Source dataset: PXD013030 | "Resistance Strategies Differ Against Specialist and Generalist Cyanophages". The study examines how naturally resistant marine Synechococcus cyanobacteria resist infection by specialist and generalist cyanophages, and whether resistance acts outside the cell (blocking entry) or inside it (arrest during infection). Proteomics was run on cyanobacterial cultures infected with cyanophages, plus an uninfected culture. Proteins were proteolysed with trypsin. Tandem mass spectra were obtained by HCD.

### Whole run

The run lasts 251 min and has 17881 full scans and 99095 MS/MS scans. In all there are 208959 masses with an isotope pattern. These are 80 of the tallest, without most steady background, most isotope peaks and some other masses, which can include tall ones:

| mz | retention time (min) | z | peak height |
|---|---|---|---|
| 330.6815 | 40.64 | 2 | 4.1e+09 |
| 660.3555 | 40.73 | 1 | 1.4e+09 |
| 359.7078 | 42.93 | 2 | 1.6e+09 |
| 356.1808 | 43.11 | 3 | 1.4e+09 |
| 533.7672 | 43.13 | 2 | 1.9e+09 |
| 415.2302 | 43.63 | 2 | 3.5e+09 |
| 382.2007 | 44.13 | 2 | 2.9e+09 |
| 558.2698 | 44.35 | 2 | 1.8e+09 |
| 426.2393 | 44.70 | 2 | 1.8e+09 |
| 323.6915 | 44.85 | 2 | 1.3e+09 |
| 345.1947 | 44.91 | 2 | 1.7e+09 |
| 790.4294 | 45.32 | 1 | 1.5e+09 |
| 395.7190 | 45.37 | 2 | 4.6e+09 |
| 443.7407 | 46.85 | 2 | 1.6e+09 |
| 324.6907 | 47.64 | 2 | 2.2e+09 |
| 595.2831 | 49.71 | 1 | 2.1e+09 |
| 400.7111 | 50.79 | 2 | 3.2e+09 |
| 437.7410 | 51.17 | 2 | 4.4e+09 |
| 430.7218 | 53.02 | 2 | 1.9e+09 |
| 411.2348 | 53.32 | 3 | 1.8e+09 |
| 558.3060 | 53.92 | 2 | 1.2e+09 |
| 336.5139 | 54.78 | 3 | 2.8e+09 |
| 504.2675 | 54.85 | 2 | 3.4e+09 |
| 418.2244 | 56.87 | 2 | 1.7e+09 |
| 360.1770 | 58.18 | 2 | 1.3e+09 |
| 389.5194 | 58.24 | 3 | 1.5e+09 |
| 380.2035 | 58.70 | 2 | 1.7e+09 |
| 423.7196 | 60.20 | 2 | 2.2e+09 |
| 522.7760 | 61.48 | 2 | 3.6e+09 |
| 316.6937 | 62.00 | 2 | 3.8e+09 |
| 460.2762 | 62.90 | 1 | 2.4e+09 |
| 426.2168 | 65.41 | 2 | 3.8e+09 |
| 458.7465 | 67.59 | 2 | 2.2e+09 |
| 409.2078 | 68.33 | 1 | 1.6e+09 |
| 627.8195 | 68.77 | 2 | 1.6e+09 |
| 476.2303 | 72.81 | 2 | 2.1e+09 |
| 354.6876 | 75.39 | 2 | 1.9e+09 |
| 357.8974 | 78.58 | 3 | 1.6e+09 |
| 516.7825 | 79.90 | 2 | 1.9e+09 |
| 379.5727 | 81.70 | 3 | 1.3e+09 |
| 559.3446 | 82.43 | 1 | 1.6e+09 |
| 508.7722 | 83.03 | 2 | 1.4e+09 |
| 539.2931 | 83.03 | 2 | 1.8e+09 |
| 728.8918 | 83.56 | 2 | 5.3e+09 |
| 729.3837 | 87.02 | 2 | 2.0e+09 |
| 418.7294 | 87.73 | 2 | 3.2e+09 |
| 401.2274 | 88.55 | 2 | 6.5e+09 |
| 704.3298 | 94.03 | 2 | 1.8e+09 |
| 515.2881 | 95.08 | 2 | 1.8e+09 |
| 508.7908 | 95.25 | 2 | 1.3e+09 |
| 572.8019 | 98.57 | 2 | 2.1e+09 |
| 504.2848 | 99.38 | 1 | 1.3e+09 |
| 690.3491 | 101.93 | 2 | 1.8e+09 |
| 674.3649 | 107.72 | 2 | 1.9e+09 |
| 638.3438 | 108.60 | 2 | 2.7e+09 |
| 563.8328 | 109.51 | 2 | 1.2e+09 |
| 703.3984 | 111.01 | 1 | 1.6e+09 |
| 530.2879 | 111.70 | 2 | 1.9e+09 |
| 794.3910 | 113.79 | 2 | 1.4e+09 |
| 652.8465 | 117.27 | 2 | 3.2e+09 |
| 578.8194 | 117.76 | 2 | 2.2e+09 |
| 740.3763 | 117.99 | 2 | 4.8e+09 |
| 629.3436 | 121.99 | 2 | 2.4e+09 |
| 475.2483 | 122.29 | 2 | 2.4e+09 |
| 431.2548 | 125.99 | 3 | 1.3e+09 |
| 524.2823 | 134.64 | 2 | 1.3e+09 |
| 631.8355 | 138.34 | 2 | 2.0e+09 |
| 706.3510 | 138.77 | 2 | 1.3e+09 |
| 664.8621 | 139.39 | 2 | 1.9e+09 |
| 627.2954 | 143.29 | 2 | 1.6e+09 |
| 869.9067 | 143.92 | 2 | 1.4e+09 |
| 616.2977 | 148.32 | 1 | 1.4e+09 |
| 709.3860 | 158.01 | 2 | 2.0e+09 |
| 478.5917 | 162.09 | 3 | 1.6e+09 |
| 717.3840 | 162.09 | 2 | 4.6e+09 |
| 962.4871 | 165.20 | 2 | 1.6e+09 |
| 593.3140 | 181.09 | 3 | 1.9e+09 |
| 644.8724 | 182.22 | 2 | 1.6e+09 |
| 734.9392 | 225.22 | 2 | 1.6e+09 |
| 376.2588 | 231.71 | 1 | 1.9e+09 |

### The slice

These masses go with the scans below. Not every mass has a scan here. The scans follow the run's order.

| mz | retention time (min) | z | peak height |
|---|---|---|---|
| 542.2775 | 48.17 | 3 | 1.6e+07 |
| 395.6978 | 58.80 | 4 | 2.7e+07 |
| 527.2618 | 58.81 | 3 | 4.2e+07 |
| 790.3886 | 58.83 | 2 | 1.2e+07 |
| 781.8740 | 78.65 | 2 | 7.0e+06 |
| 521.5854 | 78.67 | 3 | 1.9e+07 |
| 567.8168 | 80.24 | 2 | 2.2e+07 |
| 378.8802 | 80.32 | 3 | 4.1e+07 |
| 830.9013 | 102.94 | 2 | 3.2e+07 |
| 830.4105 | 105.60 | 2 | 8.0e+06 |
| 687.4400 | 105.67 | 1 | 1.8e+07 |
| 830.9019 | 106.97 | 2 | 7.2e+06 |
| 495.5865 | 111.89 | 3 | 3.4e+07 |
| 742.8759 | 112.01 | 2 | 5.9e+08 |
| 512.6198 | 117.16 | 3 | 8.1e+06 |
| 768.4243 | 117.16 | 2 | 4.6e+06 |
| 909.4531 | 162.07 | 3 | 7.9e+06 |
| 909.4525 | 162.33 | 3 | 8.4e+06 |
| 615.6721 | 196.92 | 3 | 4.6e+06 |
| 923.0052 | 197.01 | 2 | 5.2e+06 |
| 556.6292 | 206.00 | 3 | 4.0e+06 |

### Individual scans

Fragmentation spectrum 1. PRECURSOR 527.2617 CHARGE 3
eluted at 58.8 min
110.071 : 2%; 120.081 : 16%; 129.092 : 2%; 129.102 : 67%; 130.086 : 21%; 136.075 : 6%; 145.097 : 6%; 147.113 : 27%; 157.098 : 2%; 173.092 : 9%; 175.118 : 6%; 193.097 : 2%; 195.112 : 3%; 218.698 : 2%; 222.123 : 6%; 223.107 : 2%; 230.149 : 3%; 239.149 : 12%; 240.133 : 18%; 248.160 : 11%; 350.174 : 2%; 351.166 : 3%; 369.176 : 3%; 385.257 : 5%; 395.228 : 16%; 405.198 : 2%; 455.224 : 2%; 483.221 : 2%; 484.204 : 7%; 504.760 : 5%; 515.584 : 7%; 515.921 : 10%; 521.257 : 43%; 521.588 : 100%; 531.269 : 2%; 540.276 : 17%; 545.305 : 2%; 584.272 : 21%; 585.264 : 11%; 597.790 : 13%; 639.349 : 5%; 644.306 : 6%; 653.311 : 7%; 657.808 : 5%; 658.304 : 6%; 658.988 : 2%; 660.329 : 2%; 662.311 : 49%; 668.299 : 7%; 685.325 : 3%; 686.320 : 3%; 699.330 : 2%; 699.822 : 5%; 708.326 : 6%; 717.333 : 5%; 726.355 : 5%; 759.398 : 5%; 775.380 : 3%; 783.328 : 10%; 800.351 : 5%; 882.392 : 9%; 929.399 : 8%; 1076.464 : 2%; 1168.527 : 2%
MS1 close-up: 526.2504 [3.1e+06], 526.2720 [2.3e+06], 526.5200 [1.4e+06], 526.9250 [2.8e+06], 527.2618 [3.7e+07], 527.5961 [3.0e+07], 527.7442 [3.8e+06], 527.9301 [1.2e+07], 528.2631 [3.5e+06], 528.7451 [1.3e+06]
Call: QKEDAVRDQDFTK (99%)
Peak identities:
120.081,b2-H2O++
129.102,y1-H2O
130.086,y1-NH3
147.113,y1
230.149,y2-H2O
239.149,b2-H2O
240.133,b2-NH3
248.160,y2
369.176,b3-NH3
395.228,y3
455.224,y7++
483.221,b4-H2O
484.204,b4-NH3
504.760,y8++
521.257,p-H2O+++
521.588,p-NH3+++
531.269,y9-H2O++
540.276,y9++
584.272,b10-H2O++
597.790,y10++
653.311,y11-H2O++
657.808,b11-H2O++
658.304,b11-NH3++
662.311,y11++
708.326,b12-H2O++
717.333,b12++
726.355,y12++
1168.527,b10-NH3

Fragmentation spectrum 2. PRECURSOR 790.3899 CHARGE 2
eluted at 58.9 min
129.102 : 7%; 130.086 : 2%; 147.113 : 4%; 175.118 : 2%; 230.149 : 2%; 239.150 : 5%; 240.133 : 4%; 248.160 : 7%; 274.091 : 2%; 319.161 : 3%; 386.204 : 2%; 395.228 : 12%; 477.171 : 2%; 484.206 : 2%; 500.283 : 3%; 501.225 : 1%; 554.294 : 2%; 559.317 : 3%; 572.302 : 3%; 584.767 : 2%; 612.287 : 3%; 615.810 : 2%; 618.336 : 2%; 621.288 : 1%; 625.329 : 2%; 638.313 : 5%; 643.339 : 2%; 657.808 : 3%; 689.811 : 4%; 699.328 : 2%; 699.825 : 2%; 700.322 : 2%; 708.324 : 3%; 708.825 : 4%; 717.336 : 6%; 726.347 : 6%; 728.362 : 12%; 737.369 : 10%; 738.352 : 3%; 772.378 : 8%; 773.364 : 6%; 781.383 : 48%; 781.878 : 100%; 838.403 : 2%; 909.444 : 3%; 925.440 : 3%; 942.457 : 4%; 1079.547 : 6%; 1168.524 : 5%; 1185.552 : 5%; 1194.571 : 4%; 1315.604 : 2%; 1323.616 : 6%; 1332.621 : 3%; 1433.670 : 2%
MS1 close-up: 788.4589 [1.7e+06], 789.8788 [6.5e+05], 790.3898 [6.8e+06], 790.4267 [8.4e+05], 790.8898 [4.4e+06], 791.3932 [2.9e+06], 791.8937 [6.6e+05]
Same neutral mass as scan 1, in a different charge state and at about the same time. The peaks in common include that scan's b12++, y1, y2 and y3.
Call: QKEDAVRDQDFTK (99%)
Peak identities:
129.102,y1-H2O
130.086,y1-NH3
147.113,y1
230.149,y2-H2O
239.150,b2-H2O
240.133,b2-NH3
248.160,y2
386.204,b3
395.228,y3
484.206,b4-NH3
501.225,b4
584.767,b10-NH3++
621.288,y5-NH3
638.313,y5
657.808,b11-H2O++
708.324,b12-H2O++
708.825,b12-NH3++
717.336,b12++
781.383,p-H2O++
781.878,p-NH3++
909.444,y7
925.440,b8-NH3
942.457,b8
1079.547,y9
1168.524,b10-NH3
1185.552,b10
1194.571,y10
1315.604,b11-NH3
1323.616,y11
1332.621,b11
1433.670,b12

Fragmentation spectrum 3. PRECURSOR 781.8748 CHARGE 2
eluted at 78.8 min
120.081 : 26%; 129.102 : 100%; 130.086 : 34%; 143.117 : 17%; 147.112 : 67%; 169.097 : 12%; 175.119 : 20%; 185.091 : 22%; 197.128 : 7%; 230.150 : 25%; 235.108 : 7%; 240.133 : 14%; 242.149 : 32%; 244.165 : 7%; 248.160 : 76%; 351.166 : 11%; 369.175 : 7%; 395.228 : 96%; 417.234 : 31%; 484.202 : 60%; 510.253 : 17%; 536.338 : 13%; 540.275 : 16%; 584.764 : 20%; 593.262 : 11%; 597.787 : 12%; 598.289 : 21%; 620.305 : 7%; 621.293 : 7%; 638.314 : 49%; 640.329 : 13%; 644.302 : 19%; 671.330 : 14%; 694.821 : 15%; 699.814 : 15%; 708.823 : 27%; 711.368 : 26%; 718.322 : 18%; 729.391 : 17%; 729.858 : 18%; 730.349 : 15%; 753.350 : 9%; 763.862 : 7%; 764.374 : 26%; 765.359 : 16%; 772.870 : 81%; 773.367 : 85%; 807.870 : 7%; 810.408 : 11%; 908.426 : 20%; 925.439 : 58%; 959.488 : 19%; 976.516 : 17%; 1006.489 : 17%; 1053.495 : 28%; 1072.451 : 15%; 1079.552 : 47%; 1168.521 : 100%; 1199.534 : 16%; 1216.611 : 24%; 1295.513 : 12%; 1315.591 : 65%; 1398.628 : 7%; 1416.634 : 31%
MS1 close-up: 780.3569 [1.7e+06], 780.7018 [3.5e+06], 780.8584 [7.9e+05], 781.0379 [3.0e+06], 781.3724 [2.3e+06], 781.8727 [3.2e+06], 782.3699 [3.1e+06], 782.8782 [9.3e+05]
Against scan 1, the neutral mass is about 17.03 Da lighter. The peaks in common include that scan's y1, y2, y3, y9++ and y10++. Moved by the same mass, divided by the ion's charge: scan 1's b12++ to 708.823.
Call: (pyro)-QKEDAVRDQDFTK (98%)
Peak identities:
120.081,Imm-F
129.102,y1-H2O
130.086,y1-NH3
147.112,y1
230.150,y2-H2O
240.133,b2
248.160,y2
351.166,b3-H2O
369.175,b3
395.228,y3
484.202,b4
510.253,y4
540.275,y9++
584.764,b10++
597.787,y10++
620.305,y5-H2O
621.293,y5-NH3
638.314,y5
699.814,b12-H2O++
708.823,b12++
772.870,p-H2O++
773.367,p-NH3++
810.408,b7
925.439,b8
1053.495,b9
1079.552,y9
1168.521,b10
1315.591,b11
1398.628,b12-H2O
1416.634,b12

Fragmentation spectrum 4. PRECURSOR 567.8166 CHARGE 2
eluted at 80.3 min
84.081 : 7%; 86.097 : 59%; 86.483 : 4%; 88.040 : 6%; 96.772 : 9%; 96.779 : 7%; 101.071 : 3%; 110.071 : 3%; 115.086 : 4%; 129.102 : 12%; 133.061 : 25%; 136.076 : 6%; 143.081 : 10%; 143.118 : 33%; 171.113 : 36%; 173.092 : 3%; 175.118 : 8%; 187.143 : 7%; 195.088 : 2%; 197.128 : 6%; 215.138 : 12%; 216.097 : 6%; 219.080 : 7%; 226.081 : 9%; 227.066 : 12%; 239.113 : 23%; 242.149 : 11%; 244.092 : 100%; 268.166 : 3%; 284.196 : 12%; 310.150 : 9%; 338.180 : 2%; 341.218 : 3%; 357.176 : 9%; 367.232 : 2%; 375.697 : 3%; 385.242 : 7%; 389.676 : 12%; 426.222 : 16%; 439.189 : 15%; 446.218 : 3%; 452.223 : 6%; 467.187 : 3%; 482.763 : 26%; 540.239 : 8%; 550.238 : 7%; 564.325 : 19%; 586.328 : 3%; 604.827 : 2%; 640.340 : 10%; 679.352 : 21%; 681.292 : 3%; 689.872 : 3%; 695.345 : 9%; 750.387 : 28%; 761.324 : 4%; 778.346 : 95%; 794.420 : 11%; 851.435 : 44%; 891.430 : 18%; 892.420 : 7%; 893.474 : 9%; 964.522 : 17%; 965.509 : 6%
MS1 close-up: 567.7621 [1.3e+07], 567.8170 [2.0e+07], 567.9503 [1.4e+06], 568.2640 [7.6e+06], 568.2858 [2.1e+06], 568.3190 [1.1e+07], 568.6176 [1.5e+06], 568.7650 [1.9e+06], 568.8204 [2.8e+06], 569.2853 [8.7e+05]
Call: AVITADGGFRK (98%)
Peak identities:
84.081,Imm-K-NH3
86.097,Imm-L/I
88.040,Imm-D
129.102,y1-H2O
143.118,a2
171.113,b2
244.092,internal ADG
284.196,b3
367.232,b4-H2O
375.697,y7++
385.242,b4
426.222,y8++
482.763,y9++
564.325,y5
679.352,y6
750.387,y7
851.435,y8
964.522,y9

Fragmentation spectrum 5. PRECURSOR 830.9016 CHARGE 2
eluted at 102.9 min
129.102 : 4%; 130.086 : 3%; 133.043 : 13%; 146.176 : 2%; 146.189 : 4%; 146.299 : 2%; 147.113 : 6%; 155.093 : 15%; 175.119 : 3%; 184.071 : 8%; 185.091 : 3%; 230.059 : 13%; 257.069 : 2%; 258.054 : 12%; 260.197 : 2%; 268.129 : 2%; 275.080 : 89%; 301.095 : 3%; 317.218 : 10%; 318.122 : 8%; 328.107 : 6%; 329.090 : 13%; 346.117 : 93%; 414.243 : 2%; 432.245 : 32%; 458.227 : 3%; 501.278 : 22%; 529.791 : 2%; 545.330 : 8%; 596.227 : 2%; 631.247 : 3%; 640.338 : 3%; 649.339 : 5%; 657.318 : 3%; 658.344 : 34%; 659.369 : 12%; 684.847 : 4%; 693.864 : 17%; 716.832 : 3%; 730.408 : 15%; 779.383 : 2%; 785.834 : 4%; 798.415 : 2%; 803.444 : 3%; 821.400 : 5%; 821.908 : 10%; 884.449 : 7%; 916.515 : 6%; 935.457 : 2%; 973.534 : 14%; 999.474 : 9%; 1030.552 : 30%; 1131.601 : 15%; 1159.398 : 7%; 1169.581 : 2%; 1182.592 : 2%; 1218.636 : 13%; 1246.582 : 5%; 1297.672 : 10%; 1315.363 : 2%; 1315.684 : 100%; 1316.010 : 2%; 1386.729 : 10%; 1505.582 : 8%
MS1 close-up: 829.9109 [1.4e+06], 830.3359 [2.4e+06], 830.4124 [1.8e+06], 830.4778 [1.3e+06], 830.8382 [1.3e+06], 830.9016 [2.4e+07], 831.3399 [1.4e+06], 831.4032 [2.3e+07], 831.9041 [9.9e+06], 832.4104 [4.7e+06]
Call: C(cam)NAPSTGGSVANIN(deam)GIK (99%)
Peak identities:
129.102,y1-H2O
130.086,y1-NH3
133.043,a1
147.113,y1
185.091,internal PS
257.069,b2-H2O
258.054,b2-NH3
260.197,y2
275.080,b2
317.218,y3
318.122,a3
328.107,b3-H2O
329.090,b3-NH3
346.117,b3
432.245,y4
545.330,y5
631.247,b6
649.339,y14-H2O++
658.344,y14++
659.369,y6
693.864,y15++
730.408,y7
916.515,y9
973.534,y10
1030.552,y11
1131.601,y12
1218.636,y13
1297.672,y14-H2O
1315.684,y14
1386.729,y15

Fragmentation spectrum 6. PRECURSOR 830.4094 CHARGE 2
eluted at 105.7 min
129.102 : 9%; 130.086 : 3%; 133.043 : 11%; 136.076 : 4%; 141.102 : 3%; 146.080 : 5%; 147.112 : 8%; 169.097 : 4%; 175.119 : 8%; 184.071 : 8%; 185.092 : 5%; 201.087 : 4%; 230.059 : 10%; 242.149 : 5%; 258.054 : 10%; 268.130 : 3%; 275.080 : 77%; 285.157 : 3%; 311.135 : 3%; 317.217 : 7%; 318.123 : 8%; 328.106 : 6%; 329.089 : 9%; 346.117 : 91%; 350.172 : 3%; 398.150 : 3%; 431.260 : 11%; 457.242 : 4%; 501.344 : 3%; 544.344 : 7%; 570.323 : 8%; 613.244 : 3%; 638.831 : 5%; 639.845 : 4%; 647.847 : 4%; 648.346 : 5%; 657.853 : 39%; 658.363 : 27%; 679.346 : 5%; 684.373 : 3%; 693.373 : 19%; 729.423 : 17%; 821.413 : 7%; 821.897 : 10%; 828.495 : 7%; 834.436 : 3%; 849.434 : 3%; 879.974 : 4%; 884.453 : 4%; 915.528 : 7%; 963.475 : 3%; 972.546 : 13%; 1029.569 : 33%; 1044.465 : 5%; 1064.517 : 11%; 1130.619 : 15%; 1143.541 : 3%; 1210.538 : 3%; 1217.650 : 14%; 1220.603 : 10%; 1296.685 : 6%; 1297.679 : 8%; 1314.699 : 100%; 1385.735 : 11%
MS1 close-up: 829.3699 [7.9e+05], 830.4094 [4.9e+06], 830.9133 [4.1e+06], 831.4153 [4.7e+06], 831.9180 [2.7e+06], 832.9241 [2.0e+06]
Against scan 5, this peptide measures about 0.98 Da lighter. Recurring here: scan 5's b2, b3, y1 and y3. Shifted by that mass: scan 5's y4 to 431.260, y5 to 544.344, y7 to 729.423, y9 to 915.528, y10 to 972.546.
Call: C(cam)NAPSTGGSVANINGIK (99%)
Peak identities:
129.102,y1-H2O
130.086,y1-NH3
133.043,a1
141.102,internal AP-CO
147.112,y1
169.097,internal AP
185.092,internal PS
258.054,b2-NH3
275.080,b2
285.157,internal VAN
317.217,y3
318.123,a3
328.106,b3-H2O
329.089,b3-NH3
346.117,b3
431.260,y4
544.344,y5
613.244,b6-H2O
657.853,y14++
684.373,y15-H2O++
693.373,y15++
729.423,y7
821.897,p-NH3++
828.495,y8
915.528,y9
972.546,y10
1029.569,y11
1130.619,y12
1217.650,y13
1296.685,y14-H2O
1297.679,y14-NH3
1314.699,y14
1385.735,y15

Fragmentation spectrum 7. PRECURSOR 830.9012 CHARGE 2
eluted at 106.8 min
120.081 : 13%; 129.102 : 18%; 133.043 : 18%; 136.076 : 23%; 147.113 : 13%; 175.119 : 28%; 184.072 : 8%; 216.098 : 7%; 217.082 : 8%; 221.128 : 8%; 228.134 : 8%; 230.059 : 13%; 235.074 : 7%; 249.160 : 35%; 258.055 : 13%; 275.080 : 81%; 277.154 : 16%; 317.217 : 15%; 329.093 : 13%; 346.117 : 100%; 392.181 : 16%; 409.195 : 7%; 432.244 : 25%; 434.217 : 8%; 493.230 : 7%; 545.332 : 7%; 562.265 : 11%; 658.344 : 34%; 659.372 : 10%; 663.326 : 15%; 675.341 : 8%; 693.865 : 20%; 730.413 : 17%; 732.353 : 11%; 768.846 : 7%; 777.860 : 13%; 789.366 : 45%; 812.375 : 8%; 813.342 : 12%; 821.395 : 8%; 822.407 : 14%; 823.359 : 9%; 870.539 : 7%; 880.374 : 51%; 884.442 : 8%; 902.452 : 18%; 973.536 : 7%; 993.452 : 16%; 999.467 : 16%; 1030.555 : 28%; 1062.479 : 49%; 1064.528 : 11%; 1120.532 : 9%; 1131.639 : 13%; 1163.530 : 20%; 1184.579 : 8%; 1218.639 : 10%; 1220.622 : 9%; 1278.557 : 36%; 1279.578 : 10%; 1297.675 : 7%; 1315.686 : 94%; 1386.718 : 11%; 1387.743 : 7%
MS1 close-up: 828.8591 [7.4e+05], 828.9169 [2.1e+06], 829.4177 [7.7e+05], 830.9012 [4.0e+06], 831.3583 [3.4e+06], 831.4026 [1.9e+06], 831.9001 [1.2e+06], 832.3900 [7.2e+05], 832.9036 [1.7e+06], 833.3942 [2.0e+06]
The same precursor as scan 5, but 4 min later. Shared peaks include that scan's y7, y10, y11, y13, y14, y14++, y15 and y15++.
Call: C(cam)NAPSTGGSVANIN(deam)GIK (99%)
Peak identities:
129.102,y1-H2O
133.043,a1
147.113,y1
216.098,internal TGG
228.134,internal NI
258.055,b2-NH3
275.080,b2
317.217,y3
329.093,b3-NH3
346.117,b3
432.244,y4
545.332,y5
658.344,y14++
659.372,y6
693.865,y15++
730.413,y7
973.536,y10
1030.555,y11
1218.639,y13
1297.675,y14-H2O
1315.686,y14
1386.718,y15

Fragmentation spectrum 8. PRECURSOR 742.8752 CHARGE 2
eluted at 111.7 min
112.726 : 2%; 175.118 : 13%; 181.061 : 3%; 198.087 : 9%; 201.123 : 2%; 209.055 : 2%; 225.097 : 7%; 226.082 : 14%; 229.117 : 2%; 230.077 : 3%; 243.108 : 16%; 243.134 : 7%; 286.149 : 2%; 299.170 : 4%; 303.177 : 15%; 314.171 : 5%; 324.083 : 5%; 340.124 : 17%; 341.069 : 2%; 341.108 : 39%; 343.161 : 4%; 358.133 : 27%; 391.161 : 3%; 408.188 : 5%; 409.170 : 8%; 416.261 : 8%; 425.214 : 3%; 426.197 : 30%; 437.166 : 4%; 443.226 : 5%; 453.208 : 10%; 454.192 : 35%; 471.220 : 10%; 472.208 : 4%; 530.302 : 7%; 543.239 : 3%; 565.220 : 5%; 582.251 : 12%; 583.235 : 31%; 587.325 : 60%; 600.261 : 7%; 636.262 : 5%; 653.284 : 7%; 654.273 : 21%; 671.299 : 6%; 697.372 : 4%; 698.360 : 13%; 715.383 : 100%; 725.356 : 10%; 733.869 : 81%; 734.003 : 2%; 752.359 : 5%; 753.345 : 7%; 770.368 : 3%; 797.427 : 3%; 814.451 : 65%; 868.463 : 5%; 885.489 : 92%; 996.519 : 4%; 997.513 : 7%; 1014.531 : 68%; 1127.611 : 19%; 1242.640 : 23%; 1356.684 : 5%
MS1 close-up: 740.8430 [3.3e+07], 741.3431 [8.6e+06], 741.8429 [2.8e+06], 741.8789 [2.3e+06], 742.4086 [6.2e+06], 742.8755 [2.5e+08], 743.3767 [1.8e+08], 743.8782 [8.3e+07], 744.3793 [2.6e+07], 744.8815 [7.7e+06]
Call: QNDLEAVQGNIQR (99%)
Peak identities:
175.118,y1
201.123,internal DL-CO
225.097,b2-H2O
226.082,b2-NH3
229.117,internal DL
230.077,internal ND
243.108,b2
243.134,internal LE
286.149,y2-NH3
299.170,internal AVQ
303.177,y2
314.171,internal LEA
340.124,b3-H2O
341.108,b3-NH3
343.161,internal NDL
358.133,b3
416.261,y3
443.226,a4
453.208,b4-H2O
454.192,b4-NH3
471.220,b4
530.302,y4
582.251,b5-H2O
583.235,b5-NH3
587.325,y5
600.261,b5
653.284,b6-H2O
654.273,b6-NH3
671.299,b6
698.360,y6-NH3
715.383,y6
733.869,p-H2O++
752.359,b7-H2O
753.345,b7-NH3
770.368,b7
797.427,y7-NH3
814.451,y7
868.463,y8-NH3
885.489,y8
996.519,y9-H2O
997.513,y9-NH3
1014.531,y9
1127.611,y10
1242.640,y11
1356.684,y12

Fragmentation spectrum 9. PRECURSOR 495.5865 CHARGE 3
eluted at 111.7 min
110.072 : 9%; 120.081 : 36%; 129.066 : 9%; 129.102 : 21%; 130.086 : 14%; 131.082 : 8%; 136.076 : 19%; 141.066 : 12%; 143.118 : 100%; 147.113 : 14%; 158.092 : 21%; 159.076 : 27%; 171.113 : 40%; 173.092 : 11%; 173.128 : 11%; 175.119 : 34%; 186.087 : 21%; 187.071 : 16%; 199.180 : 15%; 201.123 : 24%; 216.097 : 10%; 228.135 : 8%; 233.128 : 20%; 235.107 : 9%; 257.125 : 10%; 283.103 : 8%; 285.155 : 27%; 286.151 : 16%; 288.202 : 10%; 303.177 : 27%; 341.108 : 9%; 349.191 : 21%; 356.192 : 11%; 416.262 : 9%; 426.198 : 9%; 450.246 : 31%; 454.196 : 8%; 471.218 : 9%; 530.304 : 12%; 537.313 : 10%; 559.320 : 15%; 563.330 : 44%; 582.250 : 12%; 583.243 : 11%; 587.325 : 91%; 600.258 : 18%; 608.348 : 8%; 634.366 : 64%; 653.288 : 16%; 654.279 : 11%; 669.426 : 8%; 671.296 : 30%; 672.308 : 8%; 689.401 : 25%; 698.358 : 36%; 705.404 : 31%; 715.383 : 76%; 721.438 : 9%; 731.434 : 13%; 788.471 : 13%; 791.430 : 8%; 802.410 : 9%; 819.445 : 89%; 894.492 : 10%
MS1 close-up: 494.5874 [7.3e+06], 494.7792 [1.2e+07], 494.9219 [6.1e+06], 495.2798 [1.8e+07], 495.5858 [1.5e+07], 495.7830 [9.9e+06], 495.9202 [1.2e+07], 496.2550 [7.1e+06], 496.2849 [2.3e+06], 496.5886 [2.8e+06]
Same neutral mass as scan 8, at another charge and at about the same time. Shared peaks include that scan's b5, b6, y1, y2, y3, y4, y5 and y6.
Call: QNDLEAVQGNIQR (99%)
Peak identities:
158.092,y1-NH3
175.119,y1
285.155,internal VQG
286.151,y2-NH3
303.177,y2
341.108,b3-NH3
356.192,internal NIQ
416.262,y3
454.196,b4-NH3
471.218,b4
530.304,y4
582.250,b5-H2O
583.243,b5-NH3
587.325,y5
600.258,b5
653.288,b6-H2O
654.279,b6-NH3
671.296,b6
698.358,y6-NH3
715.383,y6

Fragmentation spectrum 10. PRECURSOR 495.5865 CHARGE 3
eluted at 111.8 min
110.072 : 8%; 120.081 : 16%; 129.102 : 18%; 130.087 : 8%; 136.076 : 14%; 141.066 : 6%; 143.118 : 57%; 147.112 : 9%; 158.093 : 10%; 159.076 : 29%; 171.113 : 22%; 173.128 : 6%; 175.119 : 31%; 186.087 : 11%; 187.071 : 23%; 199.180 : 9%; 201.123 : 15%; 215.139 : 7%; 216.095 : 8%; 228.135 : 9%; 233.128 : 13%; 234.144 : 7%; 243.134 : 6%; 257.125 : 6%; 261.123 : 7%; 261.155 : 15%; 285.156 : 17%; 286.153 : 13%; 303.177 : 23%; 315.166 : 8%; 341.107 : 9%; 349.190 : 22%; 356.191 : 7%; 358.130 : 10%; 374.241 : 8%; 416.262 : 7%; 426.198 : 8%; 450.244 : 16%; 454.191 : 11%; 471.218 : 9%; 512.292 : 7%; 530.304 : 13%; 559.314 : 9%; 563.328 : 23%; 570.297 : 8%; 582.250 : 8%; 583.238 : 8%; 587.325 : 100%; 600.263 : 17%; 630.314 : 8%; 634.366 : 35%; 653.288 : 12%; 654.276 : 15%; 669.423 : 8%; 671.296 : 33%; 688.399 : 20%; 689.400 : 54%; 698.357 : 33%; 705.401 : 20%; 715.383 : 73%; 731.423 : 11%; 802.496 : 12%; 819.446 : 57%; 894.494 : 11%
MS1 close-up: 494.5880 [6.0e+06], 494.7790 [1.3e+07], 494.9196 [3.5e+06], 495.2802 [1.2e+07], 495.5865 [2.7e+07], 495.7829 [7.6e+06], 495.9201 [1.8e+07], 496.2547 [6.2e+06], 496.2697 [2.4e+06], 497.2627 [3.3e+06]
Same precursor as scan 9 and at about the same time. The peaks in common include scan 9's b5, b6, y1, y2, y3, y4, y5 and y6.
Call: QNDLEAVQGNIQR (99%)
Peak identities:
158.093,y1-NH3
175.119,y1
285.156,internal VQG
286.153,y2-NH3
303.177,y2
341.107,b3-NH3
356.191,internal NIQ
416.262,y3
454.191,b4-NH3
471.218,b4
512.292,y4-H2O
530.304,y4
570.297,y5-NH3
582.250,b5-H2O
583.238,b5-NH3
587.325,y5
600.263,b5
653.288,b6-H2O
654.276,b6-NH3
671.296,b6
698.357,y6-NH3
715.383,y6

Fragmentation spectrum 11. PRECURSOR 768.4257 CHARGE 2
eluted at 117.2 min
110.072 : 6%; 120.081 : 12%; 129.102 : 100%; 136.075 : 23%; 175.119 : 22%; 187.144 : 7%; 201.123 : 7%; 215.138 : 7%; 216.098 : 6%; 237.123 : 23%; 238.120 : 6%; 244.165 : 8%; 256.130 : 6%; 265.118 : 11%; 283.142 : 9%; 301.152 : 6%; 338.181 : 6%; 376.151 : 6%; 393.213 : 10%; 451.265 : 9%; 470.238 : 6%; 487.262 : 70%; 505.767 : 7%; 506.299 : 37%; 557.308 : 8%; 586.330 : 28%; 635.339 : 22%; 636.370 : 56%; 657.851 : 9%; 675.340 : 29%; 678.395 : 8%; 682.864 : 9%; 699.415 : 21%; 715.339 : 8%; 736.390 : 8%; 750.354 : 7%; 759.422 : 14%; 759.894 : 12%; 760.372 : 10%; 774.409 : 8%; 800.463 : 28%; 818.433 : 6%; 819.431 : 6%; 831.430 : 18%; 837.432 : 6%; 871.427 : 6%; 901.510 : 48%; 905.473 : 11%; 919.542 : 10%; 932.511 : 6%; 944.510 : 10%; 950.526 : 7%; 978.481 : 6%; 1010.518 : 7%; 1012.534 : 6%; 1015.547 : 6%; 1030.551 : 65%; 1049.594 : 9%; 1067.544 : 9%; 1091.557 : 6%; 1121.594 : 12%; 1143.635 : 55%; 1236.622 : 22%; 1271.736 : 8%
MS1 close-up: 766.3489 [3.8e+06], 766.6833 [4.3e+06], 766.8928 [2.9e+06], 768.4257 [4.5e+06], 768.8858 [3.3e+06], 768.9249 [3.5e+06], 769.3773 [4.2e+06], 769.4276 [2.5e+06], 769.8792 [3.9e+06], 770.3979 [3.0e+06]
Call: TYKLETTIVPTNR (99%)
Peak identities:
136.075,Imm-Y
175.119,y1
187.144,internal TI-CO
215.138,internal TI
216.098,internal TN
237.123,a2
265.118,b2
393.213,b3
470.238,y4-NH3
487.262,y4
506.299,b4
586.330,y5
635.339,b5
636.370,y11++
699.415,y6
736.390,b6
759.422,p-H2O++
800.463,y7
819.431,b7-H2O
837.432,b7
901.510,y8
932.511,b8-H2O
950.526,b8
1012.534,y9-H2O
1030.551,y9
1049.594,b9
1143.635,y10
1271.736,y11

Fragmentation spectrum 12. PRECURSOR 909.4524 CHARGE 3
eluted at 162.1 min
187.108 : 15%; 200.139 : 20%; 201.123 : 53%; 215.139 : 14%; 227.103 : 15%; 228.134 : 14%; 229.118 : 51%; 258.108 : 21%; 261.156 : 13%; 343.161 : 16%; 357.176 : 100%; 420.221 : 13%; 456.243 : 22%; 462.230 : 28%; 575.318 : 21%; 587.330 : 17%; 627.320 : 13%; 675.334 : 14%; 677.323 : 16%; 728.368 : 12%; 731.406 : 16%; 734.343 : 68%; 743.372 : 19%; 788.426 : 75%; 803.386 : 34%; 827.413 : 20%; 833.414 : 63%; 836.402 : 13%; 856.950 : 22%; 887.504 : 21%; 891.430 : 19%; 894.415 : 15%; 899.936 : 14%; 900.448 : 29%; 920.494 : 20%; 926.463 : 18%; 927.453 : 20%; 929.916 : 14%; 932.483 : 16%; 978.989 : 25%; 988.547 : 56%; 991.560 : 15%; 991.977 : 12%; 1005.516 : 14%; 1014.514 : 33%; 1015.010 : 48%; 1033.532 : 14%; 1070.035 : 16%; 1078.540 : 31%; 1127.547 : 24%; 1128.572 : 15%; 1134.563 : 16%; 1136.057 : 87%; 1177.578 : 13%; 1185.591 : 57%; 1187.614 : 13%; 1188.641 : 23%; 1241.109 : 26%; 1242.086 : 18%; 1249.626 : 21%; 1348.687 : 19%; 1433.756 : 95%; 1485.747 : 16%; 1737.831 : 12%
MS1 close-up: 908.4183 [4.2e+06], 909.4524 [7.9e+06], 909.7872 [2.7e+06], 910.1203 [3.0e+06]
Call: VEQVDQAEQTLHC(cam)TVTVGGVLSNNK (99%)
Peak identities:
200.139,internal QV-CO
201.123,a2
215.139,internal TL
228.134,internal QV
229.118,b2
258.108,internal EQ
261.156,y2
343.161,internal QVD
357.176,b3
456.243,b4
462.230,y4
575.318,y5
731.406,y7
743.372,y14++
788.426,y8
833.414,y23+++
887.504,y9
978.989,y18++
988.547,y10
1005.516,y19-H2O++
1014.514,y19++
1015.010,y19++ isotope
1070.035,y20-NH3++
1078.540,y20++
1127.547,y21-NH3++
1136.057,y21++
1185.591,y22++
1241.109,y23-NH3++
1249.626,y23++
1348.687,y13
1485.747,y14

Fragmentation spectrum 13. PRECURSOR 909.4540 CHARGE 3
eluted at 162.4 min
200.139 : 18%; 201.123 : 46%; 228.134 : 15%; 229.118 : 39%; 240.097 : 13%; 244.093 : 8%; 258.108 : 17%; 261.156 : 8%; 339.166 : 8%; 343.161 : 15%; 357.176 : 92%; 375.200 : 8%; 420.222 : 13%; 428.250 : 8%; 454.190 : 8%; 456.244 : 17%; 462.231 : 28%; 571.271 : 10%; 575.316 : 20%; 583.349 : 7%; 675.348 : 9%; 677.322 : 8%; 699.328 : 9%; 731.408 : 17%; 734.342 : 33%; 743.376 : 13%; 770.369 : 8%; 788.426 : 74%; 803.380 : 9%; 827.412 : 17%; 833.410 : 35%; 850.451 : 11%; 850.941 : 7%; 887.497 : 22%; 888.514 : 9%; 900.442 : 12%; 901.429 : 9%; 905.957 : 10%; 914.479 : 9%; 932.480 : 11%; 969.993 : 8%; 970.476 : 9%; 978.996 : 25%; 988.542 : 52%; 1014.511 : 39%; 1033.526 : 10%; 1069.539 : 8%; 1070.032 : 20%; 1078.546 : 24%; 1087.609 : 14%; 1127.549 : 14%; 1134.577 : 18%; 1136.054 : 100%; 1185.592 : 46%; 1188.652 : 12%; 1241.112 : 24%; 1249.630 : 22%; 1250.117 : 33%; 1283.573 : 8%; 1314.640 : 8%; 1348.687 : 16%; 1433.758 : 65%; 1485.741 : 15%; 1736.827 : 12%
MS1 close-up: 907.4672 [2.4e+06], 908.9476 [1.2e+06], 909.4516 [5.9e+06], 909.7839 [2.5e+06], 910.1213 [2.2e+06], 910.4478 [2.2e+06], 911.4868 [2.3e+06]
Same precursor as scan 12 and at about the same time. Shared peaks include scan 12's y14++, y18++, y19++, y20++, y21++, y22++, y23++ and y23+++.
Call: VEQVDQAEQTLHC(cam)TVTVGGVLSNNK (99%)
Peak identities:
200.139,internal QV-CO
201.123,a2
228.134,internal QV
229.118,b2
240.097,internal EQ-H2O
244.093,internal DQ
258.108,internal EQ
261.156,y2
339.166,b3-H2O
343.161,internal QVD
357.176,b3
375.200,y3
428.250,a4
456.244,b4
462.231,y4
571.271,b5
575.316,y5
699.328,b6
731.408,y7
743.376,y14++
770.369,b7
788.426,y8
833.410,y23+++
850.451,y16++
887.497,y9
905.957,y17-NH3++
914.479,y17++
969.993,y18-H2O++
970.476,y18-NH3++
978.996,y18++
988.542,y10
1014.511,y19++
1069.539,y20-H2O++
1070.032,y20-NH3++
1078.546,y20++
1087.609,y11
1127.549,y21-NH3++
1136.054,y21++
1185.592,y22++
1188.652,y12
1241.112,y23-NH3++
1249.630,y23++
1348.687,y13
1485.741,y14

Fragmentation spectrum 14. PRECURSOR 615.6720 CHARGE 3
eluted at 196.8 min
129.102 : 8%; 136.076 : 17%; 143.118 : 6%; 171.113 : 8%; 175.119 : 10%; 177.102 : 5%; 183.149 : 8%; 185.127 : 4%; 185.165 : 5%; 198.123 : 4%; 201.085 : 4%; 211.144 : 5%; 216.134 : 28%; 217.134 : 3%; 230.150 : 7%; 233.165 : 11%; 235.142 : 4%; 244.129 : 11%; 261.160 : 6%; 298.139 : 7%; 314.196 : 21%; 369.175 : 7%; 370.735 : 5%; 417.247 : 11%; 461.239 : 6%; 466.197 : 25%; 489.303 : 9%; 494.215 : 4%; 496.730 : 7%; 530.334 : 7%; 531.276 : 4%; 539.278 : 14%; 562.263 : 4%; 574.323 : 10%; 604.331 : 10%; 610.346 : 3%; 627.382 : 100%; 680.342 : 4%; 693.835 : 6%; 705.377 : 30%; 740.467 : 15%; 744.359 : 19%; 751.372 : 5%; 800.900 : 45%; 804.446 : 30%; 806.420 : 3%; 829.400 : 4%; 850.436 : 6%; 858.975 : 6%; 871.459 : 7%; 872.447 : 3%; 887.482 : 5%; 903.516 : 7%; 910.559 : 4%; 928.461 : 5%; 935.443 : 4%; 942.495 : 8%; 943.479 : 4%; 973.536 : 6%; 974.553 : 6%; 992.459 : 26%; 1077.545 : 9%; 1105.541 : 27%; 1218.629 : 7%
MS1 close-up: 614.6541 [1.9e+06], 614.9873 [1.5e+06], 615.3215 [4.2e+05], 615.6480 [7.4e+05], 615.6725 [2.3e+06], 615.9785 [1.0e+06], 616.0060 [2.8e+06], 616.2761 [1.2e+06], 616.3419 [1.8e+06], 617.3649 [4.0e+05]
Call: AGYNRPFEGILPILER (99%)
Peak identities:
136.076,Imm-Y
175.119,y1
314.196,y5++
370.735,y6++
417.247,y3
496.730,b9++
530.334,y4
562.263,b5
610.346,y5-NH3
627.382,y5
740.467,y6
858.975,y14++
887.482,y15++
910.559,y8
935.443,b8
992.459,b9
1077.545,a10
1105.541,b10
1218.629,b11

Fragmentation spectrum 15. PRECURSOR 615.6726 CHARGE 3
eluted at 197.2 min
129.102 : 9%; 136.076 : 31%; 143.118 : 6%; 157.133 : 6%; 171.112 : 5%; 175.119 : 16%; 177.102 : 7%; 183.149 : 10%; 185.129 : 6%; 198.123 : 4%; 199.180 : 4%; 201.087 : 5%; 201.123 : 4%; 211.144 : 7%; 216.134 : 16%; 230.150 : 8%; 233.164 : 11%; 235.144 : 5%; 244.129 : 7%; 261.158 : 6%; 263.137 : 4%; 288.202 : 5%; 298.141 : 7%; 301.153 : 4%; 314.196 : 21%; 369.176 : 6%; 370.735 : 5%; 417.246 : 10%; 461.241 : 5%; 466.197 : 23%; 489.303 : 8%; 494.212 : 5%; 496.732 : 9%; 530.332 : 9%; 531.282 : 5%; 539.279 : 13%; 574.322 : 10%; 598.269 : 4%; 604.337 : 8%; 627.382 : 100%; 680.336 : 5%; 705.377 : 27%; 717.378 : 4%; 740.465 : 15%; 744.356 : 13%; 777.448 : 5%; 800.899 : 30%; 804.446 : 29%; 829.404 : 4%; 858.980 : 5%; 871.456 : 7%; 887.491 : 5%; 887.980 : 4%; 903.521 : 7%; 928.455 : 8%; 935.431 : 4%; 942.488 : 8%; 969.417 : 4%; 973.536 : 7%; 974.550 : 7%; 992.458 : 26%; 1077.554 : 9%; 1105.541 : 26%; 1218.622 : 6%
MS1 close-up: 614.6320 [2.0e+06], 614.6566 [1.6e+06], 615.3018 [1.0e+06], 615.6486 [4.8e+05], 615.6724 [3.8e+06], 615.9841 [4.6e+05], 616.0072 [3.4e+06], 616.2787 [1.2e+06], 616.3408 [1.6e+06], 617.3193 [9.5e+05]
The same precursor as scan 14 and at about the same time. Recurring here: that scan's y3, y4, y5, y5++, y6, y6++, y14++ and y15++.
Call: AGYNRPFEGILPILER (99%)
Peak identities:
136.076,Imm-Y
143.118,internal GI-CO
171.112,internal GI
175.119,y1
183.149,internal LP-CO
211.144,internal LP
314.196,y5++
370.735,y6++
417.246,y3
496.732,b9++
530.332,y4
627.382,y5
740.465,y6
777.448,y13++
858.980,y14++
887.491,y15++
935.431,b8
992.458,b9
1077.554,a10
1105.541,b10
1218.622,b11

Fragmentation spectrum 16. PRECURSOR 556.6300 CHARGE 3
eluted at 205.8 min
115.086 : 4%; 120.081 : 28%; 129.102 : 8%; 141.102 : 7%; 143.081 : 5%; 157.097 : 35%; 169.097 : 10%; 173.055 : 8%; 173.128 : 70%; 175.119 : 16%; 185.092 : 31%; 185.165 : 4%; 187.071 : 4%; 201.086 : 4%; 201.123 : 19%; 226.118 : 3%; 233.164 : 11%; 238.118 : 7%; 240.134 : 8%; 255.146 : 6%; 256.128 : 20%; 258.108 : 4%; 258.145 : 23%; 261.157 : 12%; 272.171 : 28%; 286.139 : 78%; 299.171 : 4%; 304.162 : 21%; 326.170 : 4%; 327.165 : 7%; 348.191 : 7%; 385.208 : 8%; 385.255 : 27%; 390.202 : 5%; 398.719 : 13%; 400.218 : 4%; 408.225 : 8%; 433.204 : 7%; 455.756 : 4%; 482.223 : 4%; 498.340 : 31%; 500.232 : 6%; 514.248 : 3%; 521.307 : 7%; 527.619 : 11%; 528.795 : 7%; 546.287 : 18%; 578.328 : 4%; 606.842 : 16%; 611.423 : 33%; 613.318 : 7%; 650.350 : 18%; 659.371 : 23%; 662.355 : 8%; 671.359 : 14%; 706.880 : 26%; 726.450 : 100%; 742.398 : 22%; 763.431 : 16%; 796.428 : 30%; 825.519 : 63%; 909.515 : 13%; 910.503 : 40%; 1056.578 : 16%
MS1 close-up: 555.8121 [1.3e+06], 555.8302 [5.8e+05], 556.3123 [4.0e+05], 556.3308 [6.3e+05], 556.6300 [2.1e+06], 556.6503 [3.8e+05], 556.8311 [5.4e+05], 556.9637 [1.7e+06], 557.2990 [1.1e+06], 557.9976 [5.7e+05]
Call: SPAAEGVFLHLLEER (99%)
Peak identities:
120.081,Imm-F
157.097,a2
175.119,y1
185.092,b2
238.118,b3-H2O
240.134,internal PAA
256.128,b3
258.108,internal AEG
286.139,internal EGV
299.171,a4
304.162,y2
327.165,b4
390.202,y6-NH3++
398.719,y6++
433.204,y3
527.619,y14+++
528.795,y8++
546.287,y4
578.328,y9++
606.842,y10++
659.371,y5
662.355,y11-H2O++
671.359,y11++
706.880,y12++
742.398,y13++
796.428,y6
909.515,y7
1056.578,y8

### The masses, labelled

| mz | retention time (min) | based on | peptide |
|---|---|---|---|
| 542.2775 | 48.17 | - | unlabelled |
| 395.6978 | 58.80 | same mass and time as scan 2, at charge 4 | QKEDAVRDQDFTK |
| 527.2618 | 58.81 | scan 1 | QKEDAVRDQDFTK |
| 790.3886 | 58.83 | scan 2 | QKEDAVRDQDFTK |
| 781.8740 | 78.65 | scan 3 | (pyro)-QKEDAVRDQDFTK |
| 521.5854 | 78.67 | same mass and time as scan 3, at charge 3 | (pyro)-QKEDAVRDQDFTK |
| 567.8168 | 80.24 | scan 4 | AVITADGGFRK |
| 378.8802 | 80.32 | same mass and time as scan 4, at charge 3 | AVITADGGFRK |
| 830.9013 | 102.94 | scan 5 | C(cam)NAPSTGGSVANIN(deam)GIK |
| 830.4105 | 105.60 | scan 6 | C(cam)NAPSTGGSVANINGIK |
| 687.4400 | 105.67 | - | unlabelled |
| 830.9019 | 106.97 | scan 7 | C(cam)NAPSTGGSVANIN(deam)GIK |
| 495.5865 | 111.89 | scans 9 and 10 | QNDLEAVQGNIQR |
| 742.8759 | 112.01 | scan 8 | QNDLEAVQGNIQR |
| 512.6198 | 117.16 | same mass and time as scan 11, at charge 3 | TYKLETTIVPTNR |
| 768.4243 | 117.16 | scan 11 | TYKLETTIVPTNR |
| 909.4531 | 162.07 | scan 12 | VEQVDQAEQTLHC(cam)TVTVGGVLSNNK |
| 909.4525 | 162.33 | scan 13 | VEQVDQAEQTLHC(cam)TVTVGGVLSNNK |
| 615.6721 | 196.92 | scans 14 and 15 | AGYNRPFEGILPILER |
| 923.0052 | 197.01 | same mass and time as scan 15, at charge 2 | AGYNRPFEGILPILER |
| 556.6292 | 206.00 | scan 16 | SPAAEGVFLHLLEER |